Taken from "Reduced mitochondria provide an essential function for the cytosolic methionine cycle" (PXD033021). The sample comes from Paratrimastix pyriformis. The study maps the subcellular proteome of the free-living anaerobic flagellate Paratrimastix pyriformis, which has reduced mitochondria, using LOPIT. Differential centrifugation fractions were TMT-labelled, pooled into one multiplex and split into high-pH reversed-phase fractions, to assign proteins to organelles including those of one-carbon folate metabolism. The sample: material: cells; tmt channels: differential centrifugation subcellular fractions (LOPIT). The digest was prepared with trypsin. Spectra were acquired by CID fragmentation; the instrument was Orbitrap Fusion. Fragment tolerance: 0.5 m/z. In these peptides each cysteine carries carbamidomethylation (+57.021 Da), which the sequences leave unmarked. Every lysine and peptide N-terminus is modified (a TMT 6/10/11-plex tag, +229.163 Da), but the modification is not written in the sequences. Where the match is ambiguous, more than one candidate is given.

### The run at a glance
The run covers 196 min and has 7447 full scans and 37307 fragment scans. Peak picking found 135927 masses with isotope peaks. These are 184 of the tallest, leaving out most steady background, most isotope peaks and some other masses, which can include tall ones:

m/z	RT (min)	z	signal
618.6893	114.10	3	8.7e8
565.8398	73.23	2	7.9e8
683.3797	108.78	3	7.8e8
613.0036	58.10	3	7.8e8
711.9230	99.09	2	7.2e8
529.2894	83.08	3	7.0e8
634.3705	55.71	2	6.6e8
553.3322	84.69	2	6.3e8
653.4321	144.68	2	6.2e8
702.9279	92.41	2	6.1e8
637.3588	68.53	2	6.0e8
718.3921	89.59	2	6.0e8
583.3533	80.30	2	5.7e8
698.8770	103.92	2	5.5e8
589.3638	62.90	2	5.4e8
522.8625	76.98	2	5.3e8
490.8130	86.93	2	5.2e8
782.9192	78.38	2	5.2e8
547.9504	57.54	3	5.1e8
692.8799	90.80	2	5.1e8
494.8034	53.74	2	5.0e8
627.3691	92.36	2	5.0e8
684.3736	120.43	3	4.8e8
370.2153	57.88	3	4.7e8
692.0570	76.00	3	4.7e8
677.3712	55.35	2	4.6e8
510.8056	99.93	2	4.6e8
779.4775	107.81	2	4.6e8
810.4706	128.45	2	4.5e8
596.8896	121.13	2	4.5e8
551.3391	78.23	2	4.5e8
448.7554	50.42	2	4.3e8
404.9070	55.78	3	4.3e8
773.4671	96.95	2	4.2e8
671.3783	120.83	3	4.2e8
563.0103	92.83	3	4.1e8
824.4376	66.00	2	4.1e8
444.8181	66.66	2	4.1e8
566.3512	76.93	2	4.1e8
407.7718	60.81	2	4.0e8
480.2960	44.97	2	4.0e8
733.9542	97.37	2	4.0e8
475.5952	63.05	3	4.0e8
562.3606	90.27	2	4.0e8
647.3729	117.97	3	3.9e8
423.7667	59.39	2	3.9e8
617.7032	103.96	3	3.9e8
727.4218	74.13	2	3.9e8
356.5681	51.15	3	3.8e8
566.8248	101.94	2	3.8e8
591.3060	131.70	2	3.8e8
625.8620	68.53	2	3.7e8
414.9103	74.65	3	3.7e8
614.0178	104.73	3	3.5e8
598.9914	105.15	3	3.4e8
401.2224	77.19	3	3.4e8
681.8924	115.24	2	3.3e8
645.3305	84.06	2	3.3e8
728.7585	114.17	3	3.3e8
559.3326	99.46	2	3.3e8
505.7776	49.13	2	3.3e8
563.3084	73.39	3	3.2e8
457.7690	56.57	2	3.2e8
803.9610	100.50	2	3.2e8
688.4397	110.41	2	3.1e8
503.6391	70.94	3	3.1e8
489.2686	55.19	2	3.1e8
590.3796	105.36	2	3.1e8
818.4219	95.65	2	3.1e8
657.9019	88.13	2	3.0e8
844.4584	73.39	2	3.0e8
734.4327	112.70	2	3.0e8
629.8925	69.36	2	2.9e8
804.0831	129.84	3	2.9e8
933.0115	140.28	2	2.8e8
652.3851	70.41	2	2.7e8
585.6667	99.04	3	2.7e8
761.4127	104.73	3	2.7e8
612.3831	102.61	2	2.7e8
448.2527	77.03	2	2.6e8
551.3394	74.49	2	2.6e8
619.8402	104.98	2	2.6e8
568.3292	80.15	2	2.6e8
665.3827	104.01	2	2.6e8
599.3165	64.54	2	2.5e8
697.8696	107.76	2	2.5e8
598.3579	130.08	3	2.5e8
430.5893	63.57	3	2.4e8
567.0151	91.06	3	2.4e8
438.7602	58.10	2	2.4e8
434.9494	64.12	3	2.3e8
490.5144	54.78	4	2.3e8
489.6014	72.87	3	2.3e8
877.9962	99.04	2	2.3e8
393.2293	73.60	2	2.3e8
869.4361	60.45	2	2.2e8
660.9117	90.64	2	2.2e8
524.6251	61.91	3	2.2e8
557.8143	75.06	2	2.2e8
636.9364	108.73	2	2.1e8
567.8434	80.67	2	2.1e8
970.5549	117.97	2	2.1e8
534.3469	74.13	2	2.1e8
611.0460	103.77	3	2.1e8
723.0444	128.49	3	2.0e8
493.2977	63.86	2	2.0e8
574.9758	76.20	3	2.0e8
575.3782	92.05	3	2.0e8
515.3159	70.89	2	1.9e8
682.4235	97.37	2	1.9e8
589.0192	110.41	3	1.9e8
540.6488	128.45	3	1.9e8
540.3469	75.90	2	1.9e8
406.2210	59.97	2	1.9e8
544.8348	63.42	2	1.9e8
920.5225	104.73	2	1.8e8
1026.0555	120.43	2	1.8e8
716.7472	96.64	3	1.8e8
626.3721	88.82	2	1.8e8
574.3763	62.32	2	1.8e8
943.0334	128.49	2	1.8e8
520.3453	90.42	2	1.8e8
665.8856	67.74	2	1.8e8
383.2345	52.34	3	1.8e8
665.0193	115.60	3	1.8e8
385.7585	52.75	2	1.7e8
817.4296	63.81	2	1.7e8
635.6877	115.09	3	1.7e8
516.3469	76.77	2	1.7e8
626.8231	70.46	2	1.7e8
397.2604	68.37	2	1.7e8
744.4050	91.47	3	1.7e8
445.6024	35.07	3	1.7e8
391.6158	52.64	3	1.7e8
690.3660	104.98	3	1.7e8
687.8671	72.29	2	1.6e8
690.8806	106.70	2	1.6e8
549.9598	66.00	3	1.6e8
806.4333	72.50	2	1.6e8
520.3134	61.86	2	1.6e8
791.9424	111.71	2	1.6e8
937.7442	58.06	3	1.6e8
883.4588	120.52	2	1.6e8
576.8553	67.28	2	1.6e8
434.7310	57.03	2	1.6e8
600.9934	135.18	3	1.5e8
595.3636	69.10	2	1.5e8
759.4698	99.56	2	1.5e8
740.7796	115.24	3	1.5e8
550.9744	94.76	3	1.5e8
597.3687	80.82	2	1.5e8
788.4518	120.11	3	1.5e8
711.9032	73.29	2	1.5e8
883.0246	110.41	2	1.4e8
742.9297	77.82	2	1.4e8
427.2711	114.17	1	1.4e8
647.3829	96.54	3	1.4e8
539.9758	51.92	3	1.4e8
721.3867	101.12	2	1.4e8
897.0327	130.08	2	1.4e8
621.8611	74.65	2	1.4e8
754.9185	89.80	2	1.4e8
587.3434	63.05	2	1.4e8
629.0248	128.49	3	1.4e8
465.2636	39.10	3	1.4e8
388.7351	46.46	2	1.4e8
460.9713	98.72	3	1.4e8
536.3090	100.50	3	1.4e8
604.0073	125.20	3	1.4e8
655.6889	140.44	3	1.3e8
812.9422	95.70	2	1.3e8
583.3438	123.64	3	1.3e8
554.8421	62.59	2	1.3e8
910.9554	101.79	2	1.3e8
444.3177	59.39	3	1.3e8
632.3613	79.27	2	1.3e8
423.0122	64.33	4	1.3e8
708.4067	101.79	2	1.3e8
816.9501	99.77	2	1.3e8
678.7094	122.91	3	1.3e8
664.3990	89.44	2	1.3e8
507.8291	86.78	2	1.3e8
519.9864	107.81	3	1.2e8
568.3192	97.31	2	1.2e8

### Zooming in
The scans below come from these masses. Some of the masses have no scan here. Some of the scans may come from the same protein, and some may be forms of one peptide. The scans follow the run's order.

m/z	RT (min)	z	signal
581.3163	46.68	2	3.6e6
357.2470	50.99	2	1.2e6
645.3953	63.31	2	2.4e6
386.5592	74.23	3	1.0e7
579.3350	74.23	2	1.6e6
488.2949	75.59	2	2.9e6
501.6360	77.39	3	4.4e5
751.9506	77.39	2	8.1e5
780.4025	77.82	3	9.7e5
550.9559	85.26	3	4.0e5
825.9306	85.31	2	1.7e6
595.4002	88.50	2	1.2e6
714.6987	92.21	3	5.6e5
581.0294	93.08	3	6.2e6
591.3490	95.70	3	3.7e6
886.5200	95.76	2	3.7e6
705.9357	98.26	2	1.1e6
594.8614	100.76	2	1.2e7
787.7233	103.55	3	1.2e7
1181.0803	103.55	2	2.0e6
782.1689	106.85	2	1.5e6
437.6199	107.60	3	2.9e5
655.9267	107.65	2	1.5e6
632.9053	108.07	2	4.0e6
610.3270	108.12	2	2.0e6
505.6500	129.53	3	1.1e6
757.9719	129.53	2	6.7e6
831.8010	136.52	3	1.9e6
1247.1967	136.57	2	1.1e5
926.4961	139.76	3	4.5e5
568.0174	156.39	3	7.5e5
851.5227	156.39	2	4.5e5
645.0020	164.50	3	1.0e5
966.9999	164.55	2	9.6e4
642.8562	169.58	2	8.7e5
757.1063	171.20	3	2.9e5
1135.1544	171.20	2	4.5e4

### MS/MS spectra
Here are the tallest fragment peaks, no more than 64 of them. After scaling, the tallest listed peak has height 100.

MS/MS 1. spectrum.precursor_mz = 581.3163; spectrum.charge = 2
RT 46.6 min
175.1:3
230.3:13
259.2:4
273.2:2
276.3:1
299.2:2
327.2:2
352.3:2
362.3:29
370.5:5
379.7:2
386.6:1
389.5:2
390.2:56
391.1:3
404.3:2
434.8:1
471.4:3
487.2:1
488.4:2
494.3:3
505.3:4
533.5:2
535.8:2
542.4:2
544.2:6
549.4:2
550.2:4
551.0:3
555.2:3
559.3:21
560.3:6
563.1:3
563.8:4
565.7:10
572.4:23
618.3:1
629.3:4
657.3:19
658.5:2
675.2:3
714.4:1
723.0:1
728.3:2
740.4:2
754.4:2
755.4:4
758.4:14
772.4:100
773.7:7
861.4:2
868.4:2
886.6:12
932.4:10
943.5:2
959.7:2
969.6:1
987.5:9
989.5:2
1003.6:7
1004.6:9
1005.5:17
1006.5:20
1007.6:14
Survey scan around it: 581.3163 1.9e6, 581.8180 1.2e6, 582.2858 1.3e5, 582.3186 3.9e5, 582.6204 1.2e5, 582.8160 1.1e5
Proposed peptide: CPGLTQTR - almost certain
From: methionine--tRNA ligase (PAPYR_783, A0ABQ8UUG6)
Interpreted peaks: 175.1 y1, 505.3 y4, 675.2 y6, 772.4 y7, 390.2 b1, 544.2 b3, 657.3 b4, 758.4 b5, 886.6 b6, 987.5 b7, 259.2 y2-NH3, 755.4 y7-NH3, 740.4 b5-H2O, 868.4 b6-H2O, 362.3 a1, 629.3 a4, 572.4 prec-H2O 2+, 391.1 b1 M+1, 658.5 b4 M+1

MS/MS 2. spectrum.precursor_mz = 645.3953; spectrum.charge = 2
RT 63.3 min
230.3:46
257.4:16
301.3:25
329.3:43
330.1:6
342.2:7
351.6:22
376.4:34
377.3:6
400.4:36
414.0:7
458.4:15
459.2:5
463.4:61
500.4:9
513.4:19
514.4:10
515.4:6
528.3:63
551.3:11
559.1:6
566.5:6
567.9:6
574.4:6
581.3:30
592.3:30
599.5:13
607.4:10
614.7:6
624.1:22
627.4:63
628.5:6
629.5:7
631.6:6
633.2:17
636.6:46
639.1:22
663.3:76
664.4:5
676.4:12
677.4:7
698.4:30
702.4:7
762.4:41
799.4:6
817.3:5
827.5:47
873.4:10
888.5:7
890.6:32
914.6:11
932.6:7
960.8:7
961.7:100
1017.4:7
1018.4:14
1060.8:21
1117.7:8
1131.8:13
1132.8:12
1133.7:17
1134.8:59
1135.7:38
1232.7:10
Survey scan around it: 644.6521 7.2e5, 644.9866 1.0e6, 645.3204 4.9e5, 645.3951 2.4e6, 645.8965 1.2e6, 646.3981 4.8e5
Proposed peptide: VAQVAESK - almost certain
From: methionine--tRNA ligase (PAPYR_783, A0ABQ8UUG6)
Interpreted peaks: 376.4 y1, 463.4 y2, 592.3 y3, 663.3 y4, 762.4 y5, 890.6 y6, 961.7 y7, 329.3 b1, 400.4 b2, 528.3 b3, 627.4 b4, 698.4 b5, 827.5 b6, 914.6 b7, 574.4 y3-H2O, 873.4 y6-NH3, 301.3 a1, 500.4 a3, 636.6 prec-H2O 2+, 377.3 y1 M+1, 628.5 b4 M+1, 664.4 y4 M+1

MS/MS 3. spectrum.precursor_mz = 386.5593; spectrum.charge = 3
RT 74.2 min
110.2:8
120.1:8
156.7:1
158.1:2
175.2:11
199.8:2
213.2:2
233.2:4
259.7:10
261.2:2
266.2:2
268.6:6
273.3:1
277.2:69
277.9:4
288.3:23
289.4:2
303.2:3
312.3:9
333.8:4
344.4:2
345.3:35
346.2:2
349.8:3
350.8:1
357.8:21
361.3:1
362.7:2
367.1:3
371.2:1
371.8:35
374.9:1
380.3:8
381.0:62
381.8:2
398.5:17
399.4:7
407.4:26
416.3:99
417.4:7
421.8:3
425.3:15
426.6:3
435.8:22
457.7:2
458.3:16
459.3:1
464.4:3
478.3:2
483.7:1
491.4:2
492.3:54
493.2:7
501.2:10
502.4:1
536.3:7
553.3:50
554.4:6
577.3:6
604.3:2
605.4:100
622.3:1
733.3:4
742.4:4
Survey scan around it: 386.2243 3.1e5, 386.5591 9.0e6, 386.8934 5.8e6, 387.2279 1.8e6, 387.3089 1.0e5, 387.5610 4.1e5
Proposed peptide: DFLHQLR - almost certain
From: Mitogen-activated protein kinase (PAPYR_4431, A0ABQ8UNS7)
Interpreted peaks: 175.2 y1, 288.3 y2, 416.3 y3, 553.3 y4, 277.2 y4 2+, 333.8 y5 2+, 407.4 y6 2+, 345.3 b1, 605.4 b3, 742.4 b4, 371.8 b4 2+, 435.8 b5 2+, 158.1 y1-NH3, 536.3 y4-NH3, 577.3 a3, 492.3 b2 or b6 2+, 381.0 prec-H2O 3+, 110.2 imm H, 120.1 imm F, 417.4 y3 M+1, 554.4 y4 M+1

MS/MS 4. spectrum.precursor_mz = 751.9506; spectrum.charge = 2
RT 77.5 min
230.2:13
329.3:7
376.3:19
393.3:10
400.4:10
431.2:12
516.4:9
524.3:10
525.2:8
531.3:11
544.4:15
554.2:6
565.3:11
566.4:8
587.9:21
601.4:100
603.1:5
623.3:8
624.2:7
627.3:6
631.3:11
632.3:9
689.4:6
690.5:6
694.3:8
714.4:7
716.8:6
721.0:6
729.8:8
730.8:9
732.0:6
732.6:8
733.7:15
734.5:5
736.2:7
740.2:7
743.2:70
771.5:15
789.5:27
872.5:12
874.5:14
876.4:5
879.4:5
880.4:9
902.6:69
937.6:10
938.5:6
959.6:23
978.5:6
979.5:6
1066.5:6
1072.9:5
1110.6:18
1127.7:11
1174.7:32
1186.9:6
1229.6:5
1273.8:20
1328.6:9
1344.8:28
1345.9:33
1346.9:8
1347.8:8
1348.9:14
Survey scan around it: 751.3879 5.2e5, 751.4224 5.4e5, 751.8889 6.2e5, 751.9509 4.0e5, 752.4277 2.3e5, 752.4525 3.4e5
Proposed peptide: SNLSTGLPQK - almost certain
From: Nuclear pore complex protein (PAPYR_4394, A0ABQ8UPK1)
Interpreted peaks: 376.3 y1, 601.4 y3, 872.5 y6, 959.6 y7, 431.2 b2, 544.4 b3, 631.3 b4, 789.5 b6, 902.6 b7, 1127.7 b9, 1110.6 b9-NH3, 516.4 a3, 874.5 a7, 771.5 y5 or b6-H2O, 743.2 prec-H2O 2+

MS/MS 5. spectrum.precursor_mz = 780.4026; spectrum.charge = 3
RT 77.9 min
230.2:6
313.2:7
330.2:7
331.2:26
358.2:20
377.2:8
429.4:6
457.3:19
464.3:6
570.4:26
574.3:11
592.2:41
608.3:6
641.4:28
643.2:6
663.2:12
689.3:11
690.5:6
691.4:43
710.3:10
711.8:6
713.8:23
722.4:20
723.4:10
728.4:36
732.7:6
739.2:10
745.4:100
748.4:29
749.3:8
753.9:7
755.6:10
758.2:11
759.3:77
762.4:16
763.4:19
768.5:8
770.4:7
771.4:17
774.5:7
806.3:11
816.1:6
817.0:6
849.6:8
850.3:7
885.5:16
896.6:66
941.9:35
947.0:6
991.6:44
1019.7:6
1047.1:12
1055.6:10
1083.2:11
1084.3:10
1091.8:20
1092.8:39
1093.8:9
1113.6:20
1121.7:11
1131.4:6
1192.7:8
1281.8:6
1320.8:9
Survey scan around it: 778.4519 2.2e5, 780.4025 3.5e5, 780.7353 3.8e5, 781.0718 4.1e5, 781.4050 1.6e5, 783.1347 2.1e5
Proposed peptide: QVIASPAPQAQWEEEDRR - almost certain
From: methionine--tRNA ligase (PAPYR_783, A0ABQ8UUG6)
Interpreted peaks: 331.2 y2, 574.3 y8 2+, 722.4 y11 2+, 758.2 y12 2+, 806.3 y13 2+, 885.5 y15 2+, 941.9 y16 2+, 991.6 y17 2+, 358.2 b1, 457.3 b2, 570.4 b3, 641.4 b4, 728.4 b5, 896.6 b7, 1121.7 b9, 1192.7 b10, 1320.8 b11, 753.9 b12 2+, 1083.2 b17 2+, 313.2 y2-H2O, 330.2 a1, 713.8 y11-NH3 2+ or y11-H2O 2+, 774.5 prec-H2O 3+

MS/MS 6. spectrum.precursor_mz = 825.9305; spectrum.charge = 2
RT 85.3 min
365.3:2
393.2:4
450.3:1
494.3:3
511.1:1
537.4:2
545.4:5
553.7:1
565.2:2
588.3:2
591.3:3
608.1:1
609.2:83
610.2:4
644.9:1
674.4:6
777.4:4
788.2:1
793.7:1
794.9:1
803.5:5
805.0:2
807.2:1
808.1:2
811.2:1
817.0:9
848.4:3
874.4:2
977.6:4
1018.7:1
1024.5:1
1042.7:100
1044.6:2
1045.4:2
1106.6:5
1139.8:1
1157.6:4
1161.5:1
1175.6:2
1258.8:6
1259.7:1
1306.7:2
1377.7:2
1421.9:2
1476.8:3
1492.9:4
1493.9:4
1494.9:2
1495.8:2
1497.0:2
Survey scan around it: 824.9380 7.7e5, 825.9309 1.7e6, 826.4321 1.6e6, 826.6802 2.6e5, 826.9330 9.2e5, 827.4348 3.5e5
Proposed peptide: YTDPAAEESLAVR - almost certain
From: Nuclear pore complex protein (PAPYR_4394, A0ABQ8UPK1)
Interpreted peaks: 545.4 y5, 674.4 y6, 803.5 y7, 1042.7 y10, 1157.6 y11, 1258.8 y12, 393.2 b1, 494.3 b2, 609.2 b3, 777.4 b5, 848.4 b6, 977.6 b7, 1106.6 b8, 1306.7 b10, 1377.7 b11, 1476.8 b12, 591.3 b3-H2O, 1175.6 b9-H2O, 817.0 prec-H2O 2+, 610.2 b3 M+1, 1259.7 y12 M+1

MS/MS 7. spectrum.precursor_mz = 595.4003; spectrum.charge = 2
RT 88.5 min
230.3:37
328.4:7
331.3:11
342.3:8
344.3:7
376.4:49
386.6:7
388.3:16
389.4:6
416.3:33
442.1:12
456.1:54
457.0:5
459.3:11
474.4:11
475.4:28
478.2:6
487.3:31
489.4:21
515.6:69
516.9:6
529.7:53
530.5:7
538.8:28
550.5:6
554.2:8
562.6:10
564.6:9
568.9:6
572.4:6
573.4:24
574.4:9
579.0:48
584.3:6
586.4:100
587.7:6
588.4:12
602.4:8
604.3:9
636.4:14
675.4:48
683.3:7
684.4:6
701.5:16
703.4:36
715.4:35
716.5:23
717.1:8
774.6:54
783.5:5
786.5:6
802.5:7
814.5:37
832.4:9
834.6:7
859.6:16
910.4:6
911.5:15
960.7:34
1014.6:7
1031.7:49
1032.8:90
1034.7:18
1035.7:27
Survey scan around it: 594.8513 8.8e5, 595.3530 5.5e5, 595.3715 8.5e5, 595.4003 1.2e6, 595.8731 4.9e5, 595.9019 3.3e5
Proposed peptide: TGVTLLK - almost certain
From: methionine--tRNA ligase (PAPYR_783, A0ABQ8UUG6)
Interpreted peaks: 376.4 y1, 489.4 y2, 602.4 y3, 703.4 y4, 802.5 y5, 859.6 y6, 331.3 b1, 388.3 b2, 487.3 b3, 588.4 b4, 701.5 b5, 814.5 b6, 459.3 a3, 786.5 a6, 586.4 prec-H2O 2+, 389.4 b2 M+1

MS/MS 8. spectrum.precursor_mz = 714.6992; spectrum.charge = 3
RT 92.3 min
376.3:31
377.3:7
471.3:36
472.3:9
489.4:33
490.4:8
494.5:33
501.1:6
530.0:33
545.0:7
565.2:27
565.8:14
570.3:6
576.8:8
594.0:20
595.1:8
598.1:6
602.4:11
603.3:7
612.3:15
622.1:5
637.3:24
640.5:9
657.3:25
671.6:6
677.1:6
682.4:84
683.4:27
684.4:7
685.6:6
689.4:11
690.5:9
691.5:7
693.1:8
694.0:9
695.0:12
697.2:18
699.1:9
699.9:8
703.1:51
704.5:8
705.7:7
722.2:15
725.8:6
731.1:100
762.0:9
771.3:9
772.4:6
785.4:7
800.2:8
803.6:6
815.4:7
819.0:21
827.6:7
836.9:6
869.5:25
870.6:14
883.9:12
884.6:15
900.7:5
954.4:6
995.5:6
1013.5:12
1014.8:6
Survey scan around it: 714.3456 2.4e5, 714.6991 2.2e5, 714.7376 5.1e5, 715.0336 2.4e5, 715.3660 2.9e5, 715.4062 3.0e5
Proposed peptide: QQIDAMAAAGSPGGLEGSPR - highly likely
From: Nuclear pore complex protein (PAPYR_4394, A0ABQ8UPK1)
Interpreted peaks: 869.5 y9, 1013.5 y11, 785.4 b5, 494.5 b7 2+, 530.0 b8 2+, 594.0 b10 2+, 637.3 b11 2+, 870.6 y9 M+1

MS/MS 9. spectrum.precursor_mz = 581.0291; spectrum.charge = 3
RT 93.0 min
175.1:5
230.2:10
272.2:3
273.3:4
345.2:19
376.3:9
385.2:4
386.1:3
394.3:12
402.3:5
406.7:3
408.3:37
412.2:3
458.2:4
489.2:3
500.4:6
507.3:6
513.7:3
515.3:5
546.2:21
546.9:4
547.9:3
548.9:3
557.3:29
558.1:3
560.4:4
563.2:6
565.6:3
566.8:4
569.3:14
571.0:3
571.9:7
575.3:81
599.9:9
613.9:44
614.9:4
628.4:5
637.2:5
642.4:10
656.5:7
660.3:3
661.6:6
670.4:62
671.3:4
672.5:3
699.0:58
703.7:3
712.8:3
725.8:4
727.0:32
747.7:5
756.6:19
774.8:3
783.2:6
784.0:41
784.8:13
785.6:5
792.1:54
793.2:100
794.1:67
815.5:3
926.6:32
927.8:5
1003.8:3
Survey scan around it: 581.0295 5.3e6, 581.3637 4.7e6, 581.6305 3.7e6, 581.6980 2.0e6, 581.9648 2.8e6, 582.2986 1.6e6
Proposed peptide: DLKPSNLLLNR - almost certain
From: Mitogen-activated protein kinase (PAPYR_4431, A0ABQ8UNS7)
Interpreted peaks: 175.1 y1, 402.3 y3, 515.3 y4, 628.4 y5, 926.6 y8, 642.4 y9 2+, 699.0 y10 2+, 345.2 b1, 458.2 b2, 815.5 b3, 408.3 b3 2+, 500.4 b5 2+, 557.3 b6 2+, 613.9 b7 2+, 670.4 b8 2+, 727.0 b9 2+, 784.0 b10 2+, 385.2 y3-NH3, 575.3 prec-H2O 3+, 927.8 y8 M+1

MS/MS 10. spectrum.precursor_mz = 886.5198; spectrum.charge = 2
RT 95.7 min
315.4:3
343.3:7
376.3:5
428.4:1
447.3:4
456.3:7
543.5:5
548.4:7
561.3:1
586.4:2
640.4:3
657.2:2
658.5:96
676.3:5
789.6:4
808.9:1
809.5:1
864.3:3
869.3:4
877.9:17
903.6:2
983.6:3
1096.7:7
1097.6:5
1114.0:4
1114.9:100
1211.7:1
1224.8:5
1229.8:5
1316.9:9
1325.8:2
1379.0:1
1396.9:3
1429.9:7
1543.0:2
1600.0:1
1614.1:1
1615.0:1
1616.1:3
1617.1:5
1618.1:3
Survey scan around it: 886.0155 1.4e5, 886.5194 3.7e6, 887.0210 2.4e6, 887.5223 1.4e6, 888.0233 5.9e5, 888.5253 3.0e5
Proposed peptide: LLSDPNNLQTAK - almost certain
From: methionine--tRNA ligase (PAPYR_783, A0ABQ8UUG6)
Interpreted peaks: 376.3 y1, 447.3 y2, 548.4 y3, 789.6 y5, 903.6 y6, 1114.9 y8, 1229.8 y9, 1316.9 y10, 1429.9 y11, 343.3 b1, 456.3 b2, 543.5 b3, 658.5 b4, 983.6 b7, 1224.8 b9, 1325.8 b10, 1396.9 b11, 1211.7 y9-H2O, 640.4 b4-H2O, 315.4 a1, 877.9 prec-H2O 2+

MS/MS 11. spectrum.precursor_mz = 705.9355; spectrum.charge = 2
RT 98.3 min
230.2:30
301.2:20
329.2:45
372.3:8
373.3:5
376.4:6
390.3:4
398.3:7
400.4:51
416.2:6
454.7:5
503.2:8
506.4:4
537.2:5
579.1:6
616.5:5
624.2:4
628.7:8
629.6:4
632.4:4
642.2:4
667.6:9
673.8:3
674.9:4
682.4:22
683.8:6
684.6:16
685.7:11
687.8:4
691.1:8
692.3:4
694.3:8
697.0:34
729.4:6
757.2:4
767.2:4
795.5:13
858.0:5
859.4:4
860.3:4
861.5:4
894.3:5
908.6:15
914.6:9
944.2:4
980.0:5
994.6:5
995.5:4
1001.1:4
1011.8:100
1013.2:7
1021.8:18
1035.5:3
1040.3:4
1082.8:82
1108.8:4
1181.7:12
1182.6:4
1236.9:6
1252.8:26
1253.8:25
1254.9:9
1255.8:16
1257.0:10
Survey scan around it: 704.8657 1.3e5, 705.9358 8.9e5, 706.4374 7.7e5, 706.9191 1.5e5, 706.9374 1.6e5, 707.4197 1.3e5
Proposed peptide: VAPGQLLLSQR - almost certain
From: Nuclear pore complex protein (PAPYR_4394, A0ABQ8UPK1)
Interpreted peaks: 390.3 y3, 503.2 y4, 616.5 y5, 729.4 y6, 914.6 y8, 1011.8 y9, 506.4 y9 2+, 1082.8 y10, 329.2 b1, 400.4 b2, 682.4 b5, 795.5 b6, 908.6 b7, 1021.8 b8, 1108.8 b9, 1236.9 b10, 994.6 y9-NH3, 301.2 a1, 372.3 a2, 697.0 prec-H2O 2+, 995.5 y9-NH3 M+1

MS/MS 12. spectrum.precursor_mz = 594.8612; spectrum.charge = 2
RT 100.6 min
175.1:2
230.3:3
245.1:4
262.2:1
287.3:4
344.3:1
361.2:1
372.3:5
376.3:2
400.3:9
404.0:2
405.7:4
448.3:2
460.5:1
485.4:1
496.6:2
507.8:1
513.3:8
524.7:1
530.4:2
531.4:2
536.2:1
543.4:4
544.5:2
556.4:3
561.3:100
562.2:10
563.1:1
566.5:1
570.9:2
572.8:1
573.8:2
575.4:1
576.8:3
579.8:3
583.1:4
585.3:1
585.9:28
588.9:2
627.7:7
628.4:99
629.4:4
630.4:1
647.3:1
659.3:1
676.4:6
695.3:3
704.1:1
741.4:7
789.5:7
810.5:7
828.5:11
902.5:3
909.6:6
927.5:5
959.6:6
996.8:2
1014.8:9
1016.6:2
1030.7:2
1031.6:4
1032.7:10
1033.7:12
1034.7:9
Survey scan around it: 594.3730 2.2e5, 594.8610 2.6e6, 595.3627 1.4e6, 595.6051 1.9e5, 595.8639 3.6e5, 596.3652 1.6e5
Proposed peptide: GLIDLSVSR - almost certain
From: methionine--tRNA ligase (PAPYR_783, A0ABQ8UUG6)
Interpreted peaks: 175.1 y1, 361.2 y3, 448.3 y4, 561.3 y5, 676.4 y6, 789.5 y7, 902.5 y8, 287.3 b1, 400.3 b2, 513.3 b3, 628.4 b4, 741.4 b5, 828.5 b6, 927.5 b7, 1014.8 b8, 245.1 y2-NH3, 543.4 y5-H2O, 810.5 b6-H2O, 909.6 b7-H2O, 372.3 a2, 585.9 prec-H2O 2+, 544.5 y5-H2O M+1, 562.2 y5 M+1, 629.4 b4 M+1

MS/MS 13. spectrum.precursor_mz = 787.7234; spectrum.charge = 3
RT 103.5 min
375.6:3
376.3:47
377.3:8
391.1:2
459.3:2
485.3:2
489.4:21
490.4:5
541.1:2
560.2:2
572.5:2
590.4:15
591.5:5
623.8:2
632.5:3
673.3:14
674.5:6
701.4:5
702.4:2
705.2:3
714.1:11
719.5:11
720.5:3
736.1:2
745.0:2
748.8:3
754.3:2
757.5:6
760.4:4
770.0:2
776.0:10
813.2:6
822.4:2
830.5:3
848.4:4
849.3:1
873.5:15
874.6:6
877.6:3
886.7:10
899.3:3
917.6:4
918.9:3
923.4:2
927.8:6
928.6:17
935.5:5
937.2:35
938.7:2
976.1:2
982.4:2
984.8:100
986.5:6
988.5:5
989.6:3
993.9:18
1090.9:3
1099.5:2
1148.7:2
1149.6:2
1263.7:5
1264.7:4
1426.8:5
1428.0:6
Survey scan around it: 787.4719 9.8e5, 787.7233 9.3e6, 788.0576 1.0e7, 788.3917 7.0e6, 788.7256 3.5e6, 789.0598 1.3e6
Proposed peptide: ESNISLDCDYSEETLK - almost certain
From: methionine--tRNA ligase (PAPYR_783, A0ABQ8UUG6)
Interpreted peaks: 376.3 y1, 489.4 y2, 590.4 y3, 719.5 y4, 848.4 y5, 935.5 y6, 745.0 y10 2+, 560.2 b3, 673.3 b4, 760.4 b5, 873.5 b6, 988.5 b7, 1263.7 b9, 632.5 b9 2+, 1426.8 b10, 714.1 b10 2+, 757.5 b11 2+, 886.7 b13 2+, 937.2 b14 2+, 993.9 b15 2+, 701.4 y4-H2O, 830.5 y5-H2O, 877.6 b13-H2O 2+, 984.8 b15-H2O 2+, 377.3 y1 M+1, 490.4 y2 M+1, 591.5 y3 M+1, 674.5 b4 M+1, 702.4 y4-H2O M+1, 720.5 y4 M+1, 849.3 y5 M+1, 874.6 b6 M+1, 989.6 b7 M+1, 1264.7 b9 M+1

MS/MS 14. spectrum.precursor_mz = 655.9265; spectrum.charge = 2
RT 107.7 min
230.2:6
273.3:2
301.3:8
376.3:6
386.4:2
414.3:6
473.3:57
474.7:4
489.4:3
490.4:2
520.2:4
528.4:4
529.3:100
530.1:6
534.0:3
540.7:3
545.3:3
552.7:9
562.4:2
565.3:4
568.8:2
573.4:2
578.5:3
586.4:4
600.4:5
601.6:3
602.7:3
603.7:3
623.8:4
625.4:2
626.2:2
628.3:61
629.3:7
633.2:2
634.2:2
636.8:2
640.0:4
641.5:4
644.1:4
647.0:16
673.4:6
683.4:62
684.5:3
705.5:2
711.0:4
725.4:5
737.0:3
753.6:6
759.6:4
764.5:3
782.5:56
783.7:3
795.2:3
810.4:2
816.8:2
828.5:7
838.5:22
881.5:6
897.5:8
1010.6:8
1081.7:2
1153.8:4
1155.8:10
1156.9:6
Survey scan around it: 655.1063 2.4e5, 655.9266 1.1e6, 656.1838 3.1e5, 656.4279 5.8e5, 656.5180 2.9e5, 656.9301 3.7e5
Proposed peptide: ALDVPLPK - almost certain
From: methionine--tRNA ligase (PAPYR_783, A0ABQ8UUG6)
Interpreted peaks: 376.3 y1, 473.3 y2, 586.4 y3, 683.4 y4, 782.5 y5, 897.5 y6, 1010.6 y7, 301.3 b1, 414.3 b2, 529.3 b3, 628.3 b4, 725.4 b5, 838.5 b6, 764.5 y5-H2O, 386.4 a2, 600.4 a4, 647.0 prec-H2O 2+, 530.1 b3 M+1, 629.3 b4 M+1, 684.5 y4 M+1

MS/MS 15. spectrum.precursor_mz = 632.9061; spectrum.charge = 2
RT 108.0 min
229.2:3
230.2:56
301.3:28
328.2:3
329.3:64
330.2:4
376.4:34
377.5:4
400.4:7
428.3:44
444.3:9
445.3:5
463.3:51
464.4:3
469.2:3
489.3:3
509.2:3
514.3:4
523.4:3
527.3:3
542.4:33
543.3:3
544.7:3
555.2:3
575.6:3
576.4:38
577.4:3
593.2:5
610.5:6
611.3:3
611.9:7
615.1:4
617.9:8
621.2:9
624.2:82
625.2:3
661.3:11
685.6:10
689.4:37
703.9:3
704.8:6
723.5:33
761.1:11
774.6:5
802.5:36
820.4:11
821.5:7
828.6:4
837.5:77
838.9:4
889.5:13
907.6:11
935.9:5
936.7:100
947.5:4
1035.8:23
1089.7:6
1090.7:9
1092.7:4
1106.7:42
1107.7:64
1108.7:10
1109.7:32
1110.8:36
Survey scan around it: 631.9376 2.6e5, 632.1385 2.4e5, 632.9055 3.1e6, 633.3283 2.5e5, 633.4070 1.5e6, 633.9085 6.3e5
Proposed peptide: VVNFLSK - almost certain
From: TFIIS N-terminal domain-containing protein (PAPYR_9620, A0ABQ8U820)
Interpreted peaks: 376.4 y1, 463.3 y2, 576.4 y3, 723.5 y4, 837.5 y5, 936.7 y6, 329.3 b1, 428.3 b2, 542.4 b3, 689.4 b4, 802.5 b5, 889.5 b6, 820.4 y5-NH3, 301.3 a1, 400.4 a2, 514.3 a3, 661.3 a4, 774.6 a5, 624.2 prec-H2O 2+, 377.5 y1 M+1, 464.4 y2 M+1, 543.3 b3 M+1, 577.4 y3 M+1

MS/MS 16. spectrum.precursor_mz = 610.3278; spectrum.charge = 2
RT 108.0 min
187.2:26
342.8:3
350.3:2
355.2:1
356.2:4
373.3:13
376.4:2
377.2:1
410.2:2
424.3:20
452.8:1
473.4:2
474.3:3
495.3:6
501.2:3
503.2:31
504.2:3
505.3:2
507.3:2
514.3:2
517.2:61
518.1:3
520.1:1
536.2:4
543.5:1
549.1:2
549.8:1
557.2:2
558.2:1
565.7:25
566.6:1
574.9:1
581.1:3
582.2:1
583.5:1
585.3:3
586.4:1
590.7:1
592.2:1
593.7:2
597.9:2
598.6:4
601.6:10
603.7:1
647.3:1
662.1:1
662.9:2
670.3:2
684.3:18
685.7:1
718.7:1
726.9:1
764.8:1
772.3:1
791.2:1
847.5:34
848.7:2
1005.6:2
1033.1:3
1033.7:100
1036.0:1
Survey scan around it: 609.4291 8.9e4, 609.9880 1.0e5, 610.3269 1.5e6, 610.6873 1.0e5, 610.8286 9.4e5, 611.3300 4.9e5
Proposed peptide: FHAVYWPA - almost certain
From: methionine--tRNA ligase (PAPYR_783, A0ABQ8UUG6)
Interpreted peaks: 187.2 y2, 373.3 y3, 536.2 y4, 585.3 b3, 684.3 b4, 342.8 b4 2+, 847.5 b5, 424.3 b5 2+, 1033.7 b6, 517.2 b6 2+, 565.7 b7 2+, 356.2 y3-NH3, 601.6 prec-H2O 2+, 586.4 b3 M+1

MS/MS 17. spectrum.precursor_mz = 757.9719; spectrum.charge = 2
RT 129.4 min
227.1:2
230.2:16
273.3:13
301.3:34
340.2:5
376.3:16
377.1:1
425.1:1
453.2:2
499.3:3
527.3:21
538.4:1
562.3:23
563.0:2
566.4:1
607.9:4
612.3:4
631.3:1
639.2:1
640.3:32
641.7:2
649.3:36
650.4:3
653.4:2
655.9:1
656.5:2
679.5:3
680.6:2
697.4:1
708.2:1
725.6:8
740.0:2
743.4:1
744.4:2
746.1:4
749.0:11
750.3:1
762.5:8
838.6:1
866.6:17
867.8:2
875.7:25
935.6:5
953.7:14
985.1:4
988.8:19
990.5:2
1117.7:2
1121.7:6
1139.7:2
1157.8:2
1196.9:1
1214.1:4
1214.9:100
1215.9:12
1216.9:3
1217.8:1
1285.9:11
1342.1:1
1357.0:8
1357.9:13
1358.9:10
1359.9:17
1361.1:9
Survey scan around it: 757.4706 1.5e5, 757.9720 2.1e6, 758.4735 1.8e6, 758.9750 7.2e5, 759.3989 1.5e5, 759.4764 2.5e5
Proposed peptide: APEIILSWK - almost certain
From: Mitogen-activated protein kinase (PAPYR_4431, A0ABQ8UNS7)
Interpreted peaks: 376.3 y1, 562.3 y2, 649.3 y3, 762.5 y4, 875.7 y5, 988.8 y6, 1214.9 y8, 607.9 y8 2+, 301.3 b1, 527.3 b3, 640.3 b4, 866.6 b6, 953.7 b7, 1139.7 b8, 744.4 y4-H2O, 935.6 b7-H2O, 1121.7 b8-H2O, 273.3 a1, 499.3 a3, 612.3 a4, 725.6 a5, 749.0 prec-H2O 2+, 650.4 y3 M+1, 1215.9 y8 M+1

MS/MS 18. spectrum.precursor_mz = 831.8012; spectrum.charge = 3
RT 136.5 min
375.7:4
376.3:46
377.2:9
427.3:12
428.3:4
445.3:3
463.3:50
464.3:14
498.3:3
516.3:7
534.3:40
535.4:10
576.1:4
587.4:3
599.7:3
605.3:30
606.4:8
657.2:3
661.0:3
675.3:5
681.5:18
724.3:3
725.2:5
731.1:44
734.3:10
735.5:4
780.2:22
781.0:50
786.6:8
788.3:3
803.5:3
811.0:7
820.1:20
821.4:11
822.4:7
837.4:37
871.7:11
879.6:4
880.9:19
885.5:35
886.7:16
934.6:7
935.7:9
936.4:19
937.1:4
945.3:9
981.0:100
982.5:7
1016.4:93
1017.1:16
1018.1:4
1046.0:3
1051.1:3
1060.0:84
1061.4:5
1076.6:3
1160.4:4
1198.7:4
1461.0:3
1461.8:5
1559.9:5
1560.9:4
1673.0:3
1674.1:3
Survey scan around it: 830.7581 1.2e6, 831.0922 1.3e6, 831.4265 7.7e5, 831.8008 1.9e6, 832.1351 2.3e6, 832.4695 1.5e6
Proposed peptide: SLAGVEVPSEYVVISEAASK - almost certain
From: methionine--tRNA ligase (PAPYR_783, A0ABQ8UUG6)
Interpreted peaks: 376.3 y1, 463.3 y2, 534.3 y3, 605.3 y4, 734.3 y5, 821.4 y6, 934.6 y7, 657.2 b5, 786.6 b6, 885.5 b7, 982.5 b8, 1198.7 b10, 599.7 b10 2+, 681.5 b11 2+, 731.1 b12 2+, 1559.9 b13, 780.2 b13 2+, 1673.0 b14, 837.4 b14 2+, 880.9 b15 2+, 945.3 b16 2+, 981.0 b17 2+, 1016.4 b18 2+, 1060.0 b19 2+, 445.3 y2-H2O, 516.3 y3-H2O, 587.4 y4-H2O, 803.5 y6-H2O, 871.7 b15-H2O 2+, 936.4 b16-H2O 2+ or b16-NH3 2+, 377.2 y1 M+1, 464.3 y2 M+1, 535.4 y3 M+1, 606.4 y4 M+1, 735.5 y5 M+1, 886.7 b7 M+1, 1560.9 b13 M+1, 1674.1 b14 M+1

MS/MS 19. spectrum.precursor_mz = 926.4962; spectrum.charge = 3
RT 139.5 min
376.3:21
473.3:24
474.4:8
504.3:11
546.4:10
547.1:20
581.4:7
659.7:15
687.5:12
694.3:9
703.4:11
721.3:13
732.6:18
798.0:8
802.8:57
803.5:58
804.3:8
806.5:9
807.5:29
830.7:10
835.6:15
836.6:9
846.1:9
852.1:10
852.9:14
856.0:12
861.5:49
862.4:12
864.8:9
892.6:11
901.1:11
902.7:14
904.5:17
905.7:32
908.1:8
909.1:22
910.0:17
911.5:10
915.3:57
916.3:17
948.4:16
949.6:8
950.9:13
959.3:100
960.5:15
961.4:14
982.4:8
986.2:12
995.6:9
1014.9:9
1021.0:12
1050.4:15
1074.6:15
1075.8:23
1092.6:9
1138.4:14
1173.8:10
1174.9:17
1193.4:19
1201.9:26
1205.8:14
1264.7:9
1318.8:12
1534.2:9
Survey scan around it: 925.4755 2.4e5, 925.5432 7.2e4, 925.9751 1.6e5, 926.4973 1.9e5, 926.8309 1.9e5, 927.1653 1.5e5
Proposed peptide: SETPN(deam)GLYILSQAVNVENNQK - highly likely
From: Protein kinase domain-containing protein (PAPYR_8193, A0ABQ8UB73)
Interpreted peaks: 376.3 y1, 504.3 y2, 732.6 y4, 861.5 y5, 1074.6 y7, 1173.8 y8, 1092.6 b8, 1205.8 b9, 1318.8 b10, 703.4 b11 2+, 802.8 b13 2+, 852.9 b14 2+, 959.3 b16 2+, 1201.9 b20 2+, 911.5 b7-H2O, 694.3 b11-H2O 2+, 862.4 y5 M+1

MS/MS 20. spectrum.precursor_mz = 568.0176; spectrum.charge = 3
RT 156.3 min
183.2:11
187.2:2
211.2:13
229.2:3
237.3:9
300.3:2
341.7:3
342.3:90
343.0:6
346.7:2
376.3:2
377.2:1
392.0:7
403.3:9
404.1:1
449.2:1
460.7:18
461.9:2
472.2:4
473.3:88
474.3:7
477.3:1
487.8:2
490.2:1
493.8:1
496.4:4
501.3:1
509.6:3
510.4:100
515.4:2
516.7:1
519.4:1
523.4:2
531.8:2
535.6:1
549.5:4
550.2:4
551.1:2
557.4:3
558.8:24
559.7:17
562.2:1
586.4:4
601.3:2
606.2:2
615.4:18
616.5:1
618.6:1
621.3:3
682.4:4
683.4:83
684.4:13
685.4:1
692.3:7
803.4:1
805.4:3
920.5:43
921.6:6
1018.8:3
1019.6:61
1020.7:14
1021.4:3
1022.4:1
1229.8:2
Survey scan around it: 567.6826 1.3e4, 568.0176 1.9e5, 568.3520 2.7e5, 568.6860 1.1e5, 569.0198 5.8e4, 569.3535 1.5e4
Compared with scan 14, the neutral mass is about 391.19 Da heavier. Shared peaks include that scan's y2, y3 and y4. Moved by the same mass: that scan's b1 to 692.3 (b4 here), b2 to 805.4 (b5 here), b3 to 920.5 (b6 here), b4 to 1019.6 (b7 here), b6 to 1229.8 (b9 here).
Proposed peptide: FLMALDVPLPK - almost certain
From: methionine--tRNA ligase (PAPYR_783, A0ABQ8UUG6)
Interpreted peaks: 473.3 y2, 237.3 y2 2+, 586.4 y3, 683.4 y4, 342.3 y4 2+, 392.0 y5 2+, 621.3 b3, 692.3 b4, 805.4 b5, 403.3 b5 2+, 920.5 b6, 460.7 b6 2+, 1019.6 b7, 510.4 b7 2+, 558.8 b8 2+, 1229.8 b9, 615.4 b9 2+, 472.2 b2-H2O, 474.3 y2 M+1, 684.4 y4 M+1, 921.6 b6 M+1, 1020.7 b7 M+1

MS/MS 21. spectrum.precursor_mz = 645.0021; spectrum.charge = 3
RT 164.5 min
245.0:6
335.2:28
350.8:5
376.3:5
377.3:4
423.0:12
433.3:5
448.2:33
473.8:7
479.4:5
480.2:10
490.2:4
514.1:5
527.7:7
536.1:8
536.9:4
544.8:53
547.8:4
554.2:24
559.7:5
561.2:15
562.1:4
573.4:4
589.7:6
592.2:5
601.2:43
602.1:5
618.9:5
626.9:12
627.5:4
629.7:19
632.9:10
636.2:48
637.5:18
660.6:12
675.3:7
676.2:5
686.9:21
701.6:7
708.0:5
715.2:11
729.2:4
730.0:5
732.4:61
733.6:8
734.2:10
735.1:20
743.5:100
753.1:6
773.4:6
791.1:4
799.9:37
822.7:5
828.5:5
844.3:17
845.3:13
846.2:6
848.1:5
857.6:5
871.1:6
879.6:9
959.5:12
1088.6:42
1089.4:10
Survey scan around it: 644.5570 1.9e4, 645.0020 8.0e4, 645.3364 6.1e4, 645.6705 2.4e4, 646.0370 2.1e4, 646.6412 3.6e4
Proposed peptide: LN(deam)SDLADELGNLLCR - highly likely
From: methionine--tRNA ligase (PAPYR_783, A0ABQ8UUG6)
Interpreted peaks: 335.2 y2, 448.2 y3, 561.2 y4, 675.3 y5, 732.4 y6, 637.5 y11 2+, 660.6 b4, 773.4 b5, 844.3 b6, 959.5 b7, 480.2 b7 2+, 1088.6 b8, 544.8 b8 2+, 601.2 b9 2+, 629.7 b10 2+, 686.9 b11 2+, 743.5 b12 2+, 799.9 b13 2+, 423.0 b6 2+ or y7 2+, 562.1 y4 M+1, 733.6 y6 M+1

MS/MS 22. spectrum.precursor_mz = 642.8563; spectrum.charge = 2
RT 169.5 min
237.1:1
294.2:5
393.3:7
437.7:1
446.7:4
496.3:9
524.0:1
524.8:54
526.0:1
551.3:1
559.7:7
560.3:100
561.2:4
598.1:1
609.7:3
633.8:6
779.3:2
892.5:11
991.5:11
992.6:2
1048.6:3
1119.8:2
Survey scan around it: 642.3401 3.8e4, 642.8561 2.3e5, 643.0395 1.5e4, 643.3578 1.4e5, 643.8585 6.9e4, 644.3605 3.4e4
Proposed peptide: TFVDSIVGAF - almost certain
From: methionine--tRNA ligase (PAPYR_783, A0ABQ8UUG6)
Interpreted peaks: 237.1 y2, 294.2 y3, 393.3 y4, 892.5 b6, 991.5 b7, 1048.6 b8, 633.8 prec-H2O 2+, 992.6 b7 M+1

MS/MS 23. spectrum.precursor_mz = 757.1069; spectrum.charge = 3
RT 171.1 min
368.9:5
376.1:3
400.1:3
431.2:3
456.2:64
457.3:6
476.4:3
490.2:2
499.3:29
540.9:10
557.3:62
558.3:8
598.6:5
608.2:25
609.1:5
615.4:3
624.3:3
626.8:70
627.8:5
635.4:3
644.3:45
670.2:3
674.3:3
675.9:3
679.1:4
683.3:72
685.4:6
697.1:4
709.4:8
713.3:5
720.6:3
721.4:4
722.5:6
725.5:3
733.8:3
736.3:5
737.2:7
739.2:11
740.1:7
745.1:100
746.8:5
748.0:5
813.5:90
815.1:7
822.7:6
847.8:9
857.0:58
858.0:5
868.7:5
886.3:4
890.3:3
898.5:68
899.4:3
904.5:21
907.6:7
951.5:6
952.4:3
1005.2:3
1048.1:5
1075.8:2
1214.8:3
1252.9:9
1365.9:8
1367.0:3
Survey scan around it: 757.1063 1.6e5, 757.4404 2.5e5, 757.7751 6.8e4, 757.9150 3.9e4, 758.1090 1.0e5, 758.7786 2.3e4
Proposed peptide: GLVPLLEEDGLFLSTPIAR - almost certain
From: methionine--tRNA ligase (PAPYR_783, A0ABQ8UUG6)
Interpreted peaks: 456.2 y4, 557.3 y5, 644.3 y6, 904.5 y8, 499.3 b3, 709.4 b5, 951.5 b7, 540.9 b8 2+, 1252.9 b10, 626.8 b10 2+, 1365.9 b11, 683.3 b11 2+, 813.5 b13 2+, 857.0 b14 2+, 907.6 b15 2+, 1048.1 b18 2+, 847.8 b14-H2O 2+, 898.5 b15-H2O 2+, 457.3 y4 M+1, 558.3 y5 M+1, 952.4 b7 M+1, 1367.0 b11 M+1

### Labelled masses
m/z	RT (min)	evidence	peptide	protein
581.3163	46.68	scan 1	CPGLTQTR	methionine--tRNA ligase (A0ABQ8UUG6)
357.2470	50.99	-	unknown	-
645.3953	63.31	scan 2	VAQVAESK	methionine--tRNA ligase (A0ABQ8UUG6)
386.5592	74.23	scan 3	DFLHQLR	Mitogen-activated protein kinase (A0ABQ8UNS7)
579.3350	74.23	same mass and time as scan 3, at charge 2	DFLHQLR	Mitogen-activated protein kinase (A0ABQ8UNS7)
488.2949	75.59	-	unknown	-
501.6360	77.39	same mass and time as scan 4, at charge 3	SNLSTGLPQK	Nuclear pore complex protein (A0ABQ8UPK1)
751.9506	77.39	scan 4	SNLSTGLPQK	Nuclear pore complex protein (A0ABQ8UPK1)
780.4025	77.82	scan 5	QVIASPAPQAQWEEEDRR	methionine--tRNA ligase (A0ABQ8UUG6)
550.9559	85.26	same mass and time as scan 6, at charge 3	YTDPAAEESLAVR	Nuclear pore complex protein (A0ABQ8UPK1)
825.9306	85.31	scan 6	YTDPAAEESLAVR	Nuclear pore complex protein (A0ABQ8UPK1)
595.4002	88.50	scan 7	TGVTLLK	methionine--tRNA ligase (A0ABQ8UUG6)
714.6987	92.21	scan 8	QQIDAMAAAGSPGGLEGSPR	Nuclear pore complex protein (A0ABQ8UPK1)
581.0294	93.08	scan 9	DLKPSNLLLNR	Mitogen-activated protein kinase (A0ABQ8UNS7)
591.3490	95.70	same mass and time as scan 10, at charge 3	LLSDPNNLQTAK	methionine--tRNA ligase (A0ABQ8UUG6)
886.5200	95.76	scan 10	LLSDPNNLQTAK	methionine--tRNA ligase (A0ABQ8UUG6)
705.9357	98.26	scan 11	VAPGQLLLSQR	Nuclear pore complex protein (A0ABQ8UPK1)
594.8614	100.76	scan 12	GLIDLSVSR	methionine--tRNA ligase (A0ABQ8UUG6)
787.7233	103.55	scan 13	ESNISLDCDYSEETLK	methionine--tRNA ligase (A0ABQ8UUG6)
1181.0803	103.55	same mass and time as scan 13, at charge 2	ESNISLDCDYSEETLK	methionine--tRNA ligase (A0ABQ8UUG6)
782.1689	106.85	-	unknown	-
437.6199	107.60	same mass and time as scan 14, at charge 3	ALDVPLPK	methionine--tRNA ligase (A0ABQ8UUG6)
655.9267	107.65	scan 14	ALDVPLPK	methionine--tRNA ligase (A0ABQ8UUG6)
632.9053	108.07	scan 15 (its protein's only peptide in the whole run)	VVNFLSK	TFIIS N-terminal domain-containing protein (A0ABQ8U820) (rests on one peptide)
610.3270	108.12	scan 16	FHAVYWPA	methionine--tRNA ligase (A0ABQ8UUG6)
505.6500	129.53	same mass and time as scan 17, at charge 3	APEIILSWK	Mitogen-activated protein kinase (A0ABQ8UNS7)
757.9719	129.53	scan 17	APEIILSWK	Mitogen-activated protein kinase (A0ABQ8UNS7)
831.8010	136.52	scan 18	SLAGVEVPSEYVVISEAASK	methionine--tRNA ligase (A0ABQ8UUG6)
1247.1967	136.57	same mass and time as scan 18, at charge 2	SLAGVEVPSEYVVISEAASK	methionine--tRNA ligase (A0ABQ8UUG6)
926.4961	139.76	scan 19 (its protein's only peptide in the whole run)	SETPN(deam)GLYILSQAVNVENNQK	Protein kinase domain-containing protein (A0ABQ8UB73) (rests on one peptide)
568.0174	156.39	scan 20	FLMALDVPLPK	methionine--tRNA ligase (A0ABQ8UUG6)
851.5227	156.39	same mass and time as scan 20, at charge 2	FLMALDVPLPK	methionine--tRNA ligase (A0ABQ8UUG6)
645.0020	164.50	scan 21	LN(deam)SDLADELGNLLCR	methionine--tRNA ligase (A0ABQ8UUG6)
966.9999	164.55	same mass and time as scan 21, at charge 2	LN(deam)SDLADELGNLLCR	methionine--tRNA ligase (A0ABQ8UUG6)
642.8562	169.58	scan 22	TFVDSIVGAF	methionine--tRNA ligase (A0ABQ8UUG6)
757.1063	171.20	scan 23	GLVPLLEEDGLFLSTPIAR	methionine--tRNA ligase (A0ABQ8UUG6)
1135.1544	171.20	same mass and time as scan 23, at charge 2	GLVPLLEEDGLFLSTPIAR	methionine--tRNA ligase (A0ABQ8UUG6)

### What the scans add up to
- Scans 1, 2, 5, 7, 10, 12, 13, 14, 16, 18, 20, 21, 22 and 23: 14 peptides of methionine--tRNA ligase (PAPYR_783, A0ABQ8UUG6). These scans cover residues 363-370, 567-573, 789-800, 836-854, 894-913, 1074-1081, 1087-1096, 1224-1232, 1329-1347, 1395-1410, 1413-1427 and 1437-1454 of its 1646 residues.
- Scans 3, 9 and 17: 3 peptides of Mitogen-activated protein kinase (PAPYR_4431, A0ABQ8UNS7). These scans cover residues 144-154, 188-196 and 225-231 of its 495 residues.
- Scans 4, 6, 8 and 11: 4 peptides of Nuclear pore complex protein (PAPYR_4394, A0ABQ8UPK1). These scans cover residues 1115-1127, 1666-1685, 1859-1869 and 2387-2396 of its 3324 residues.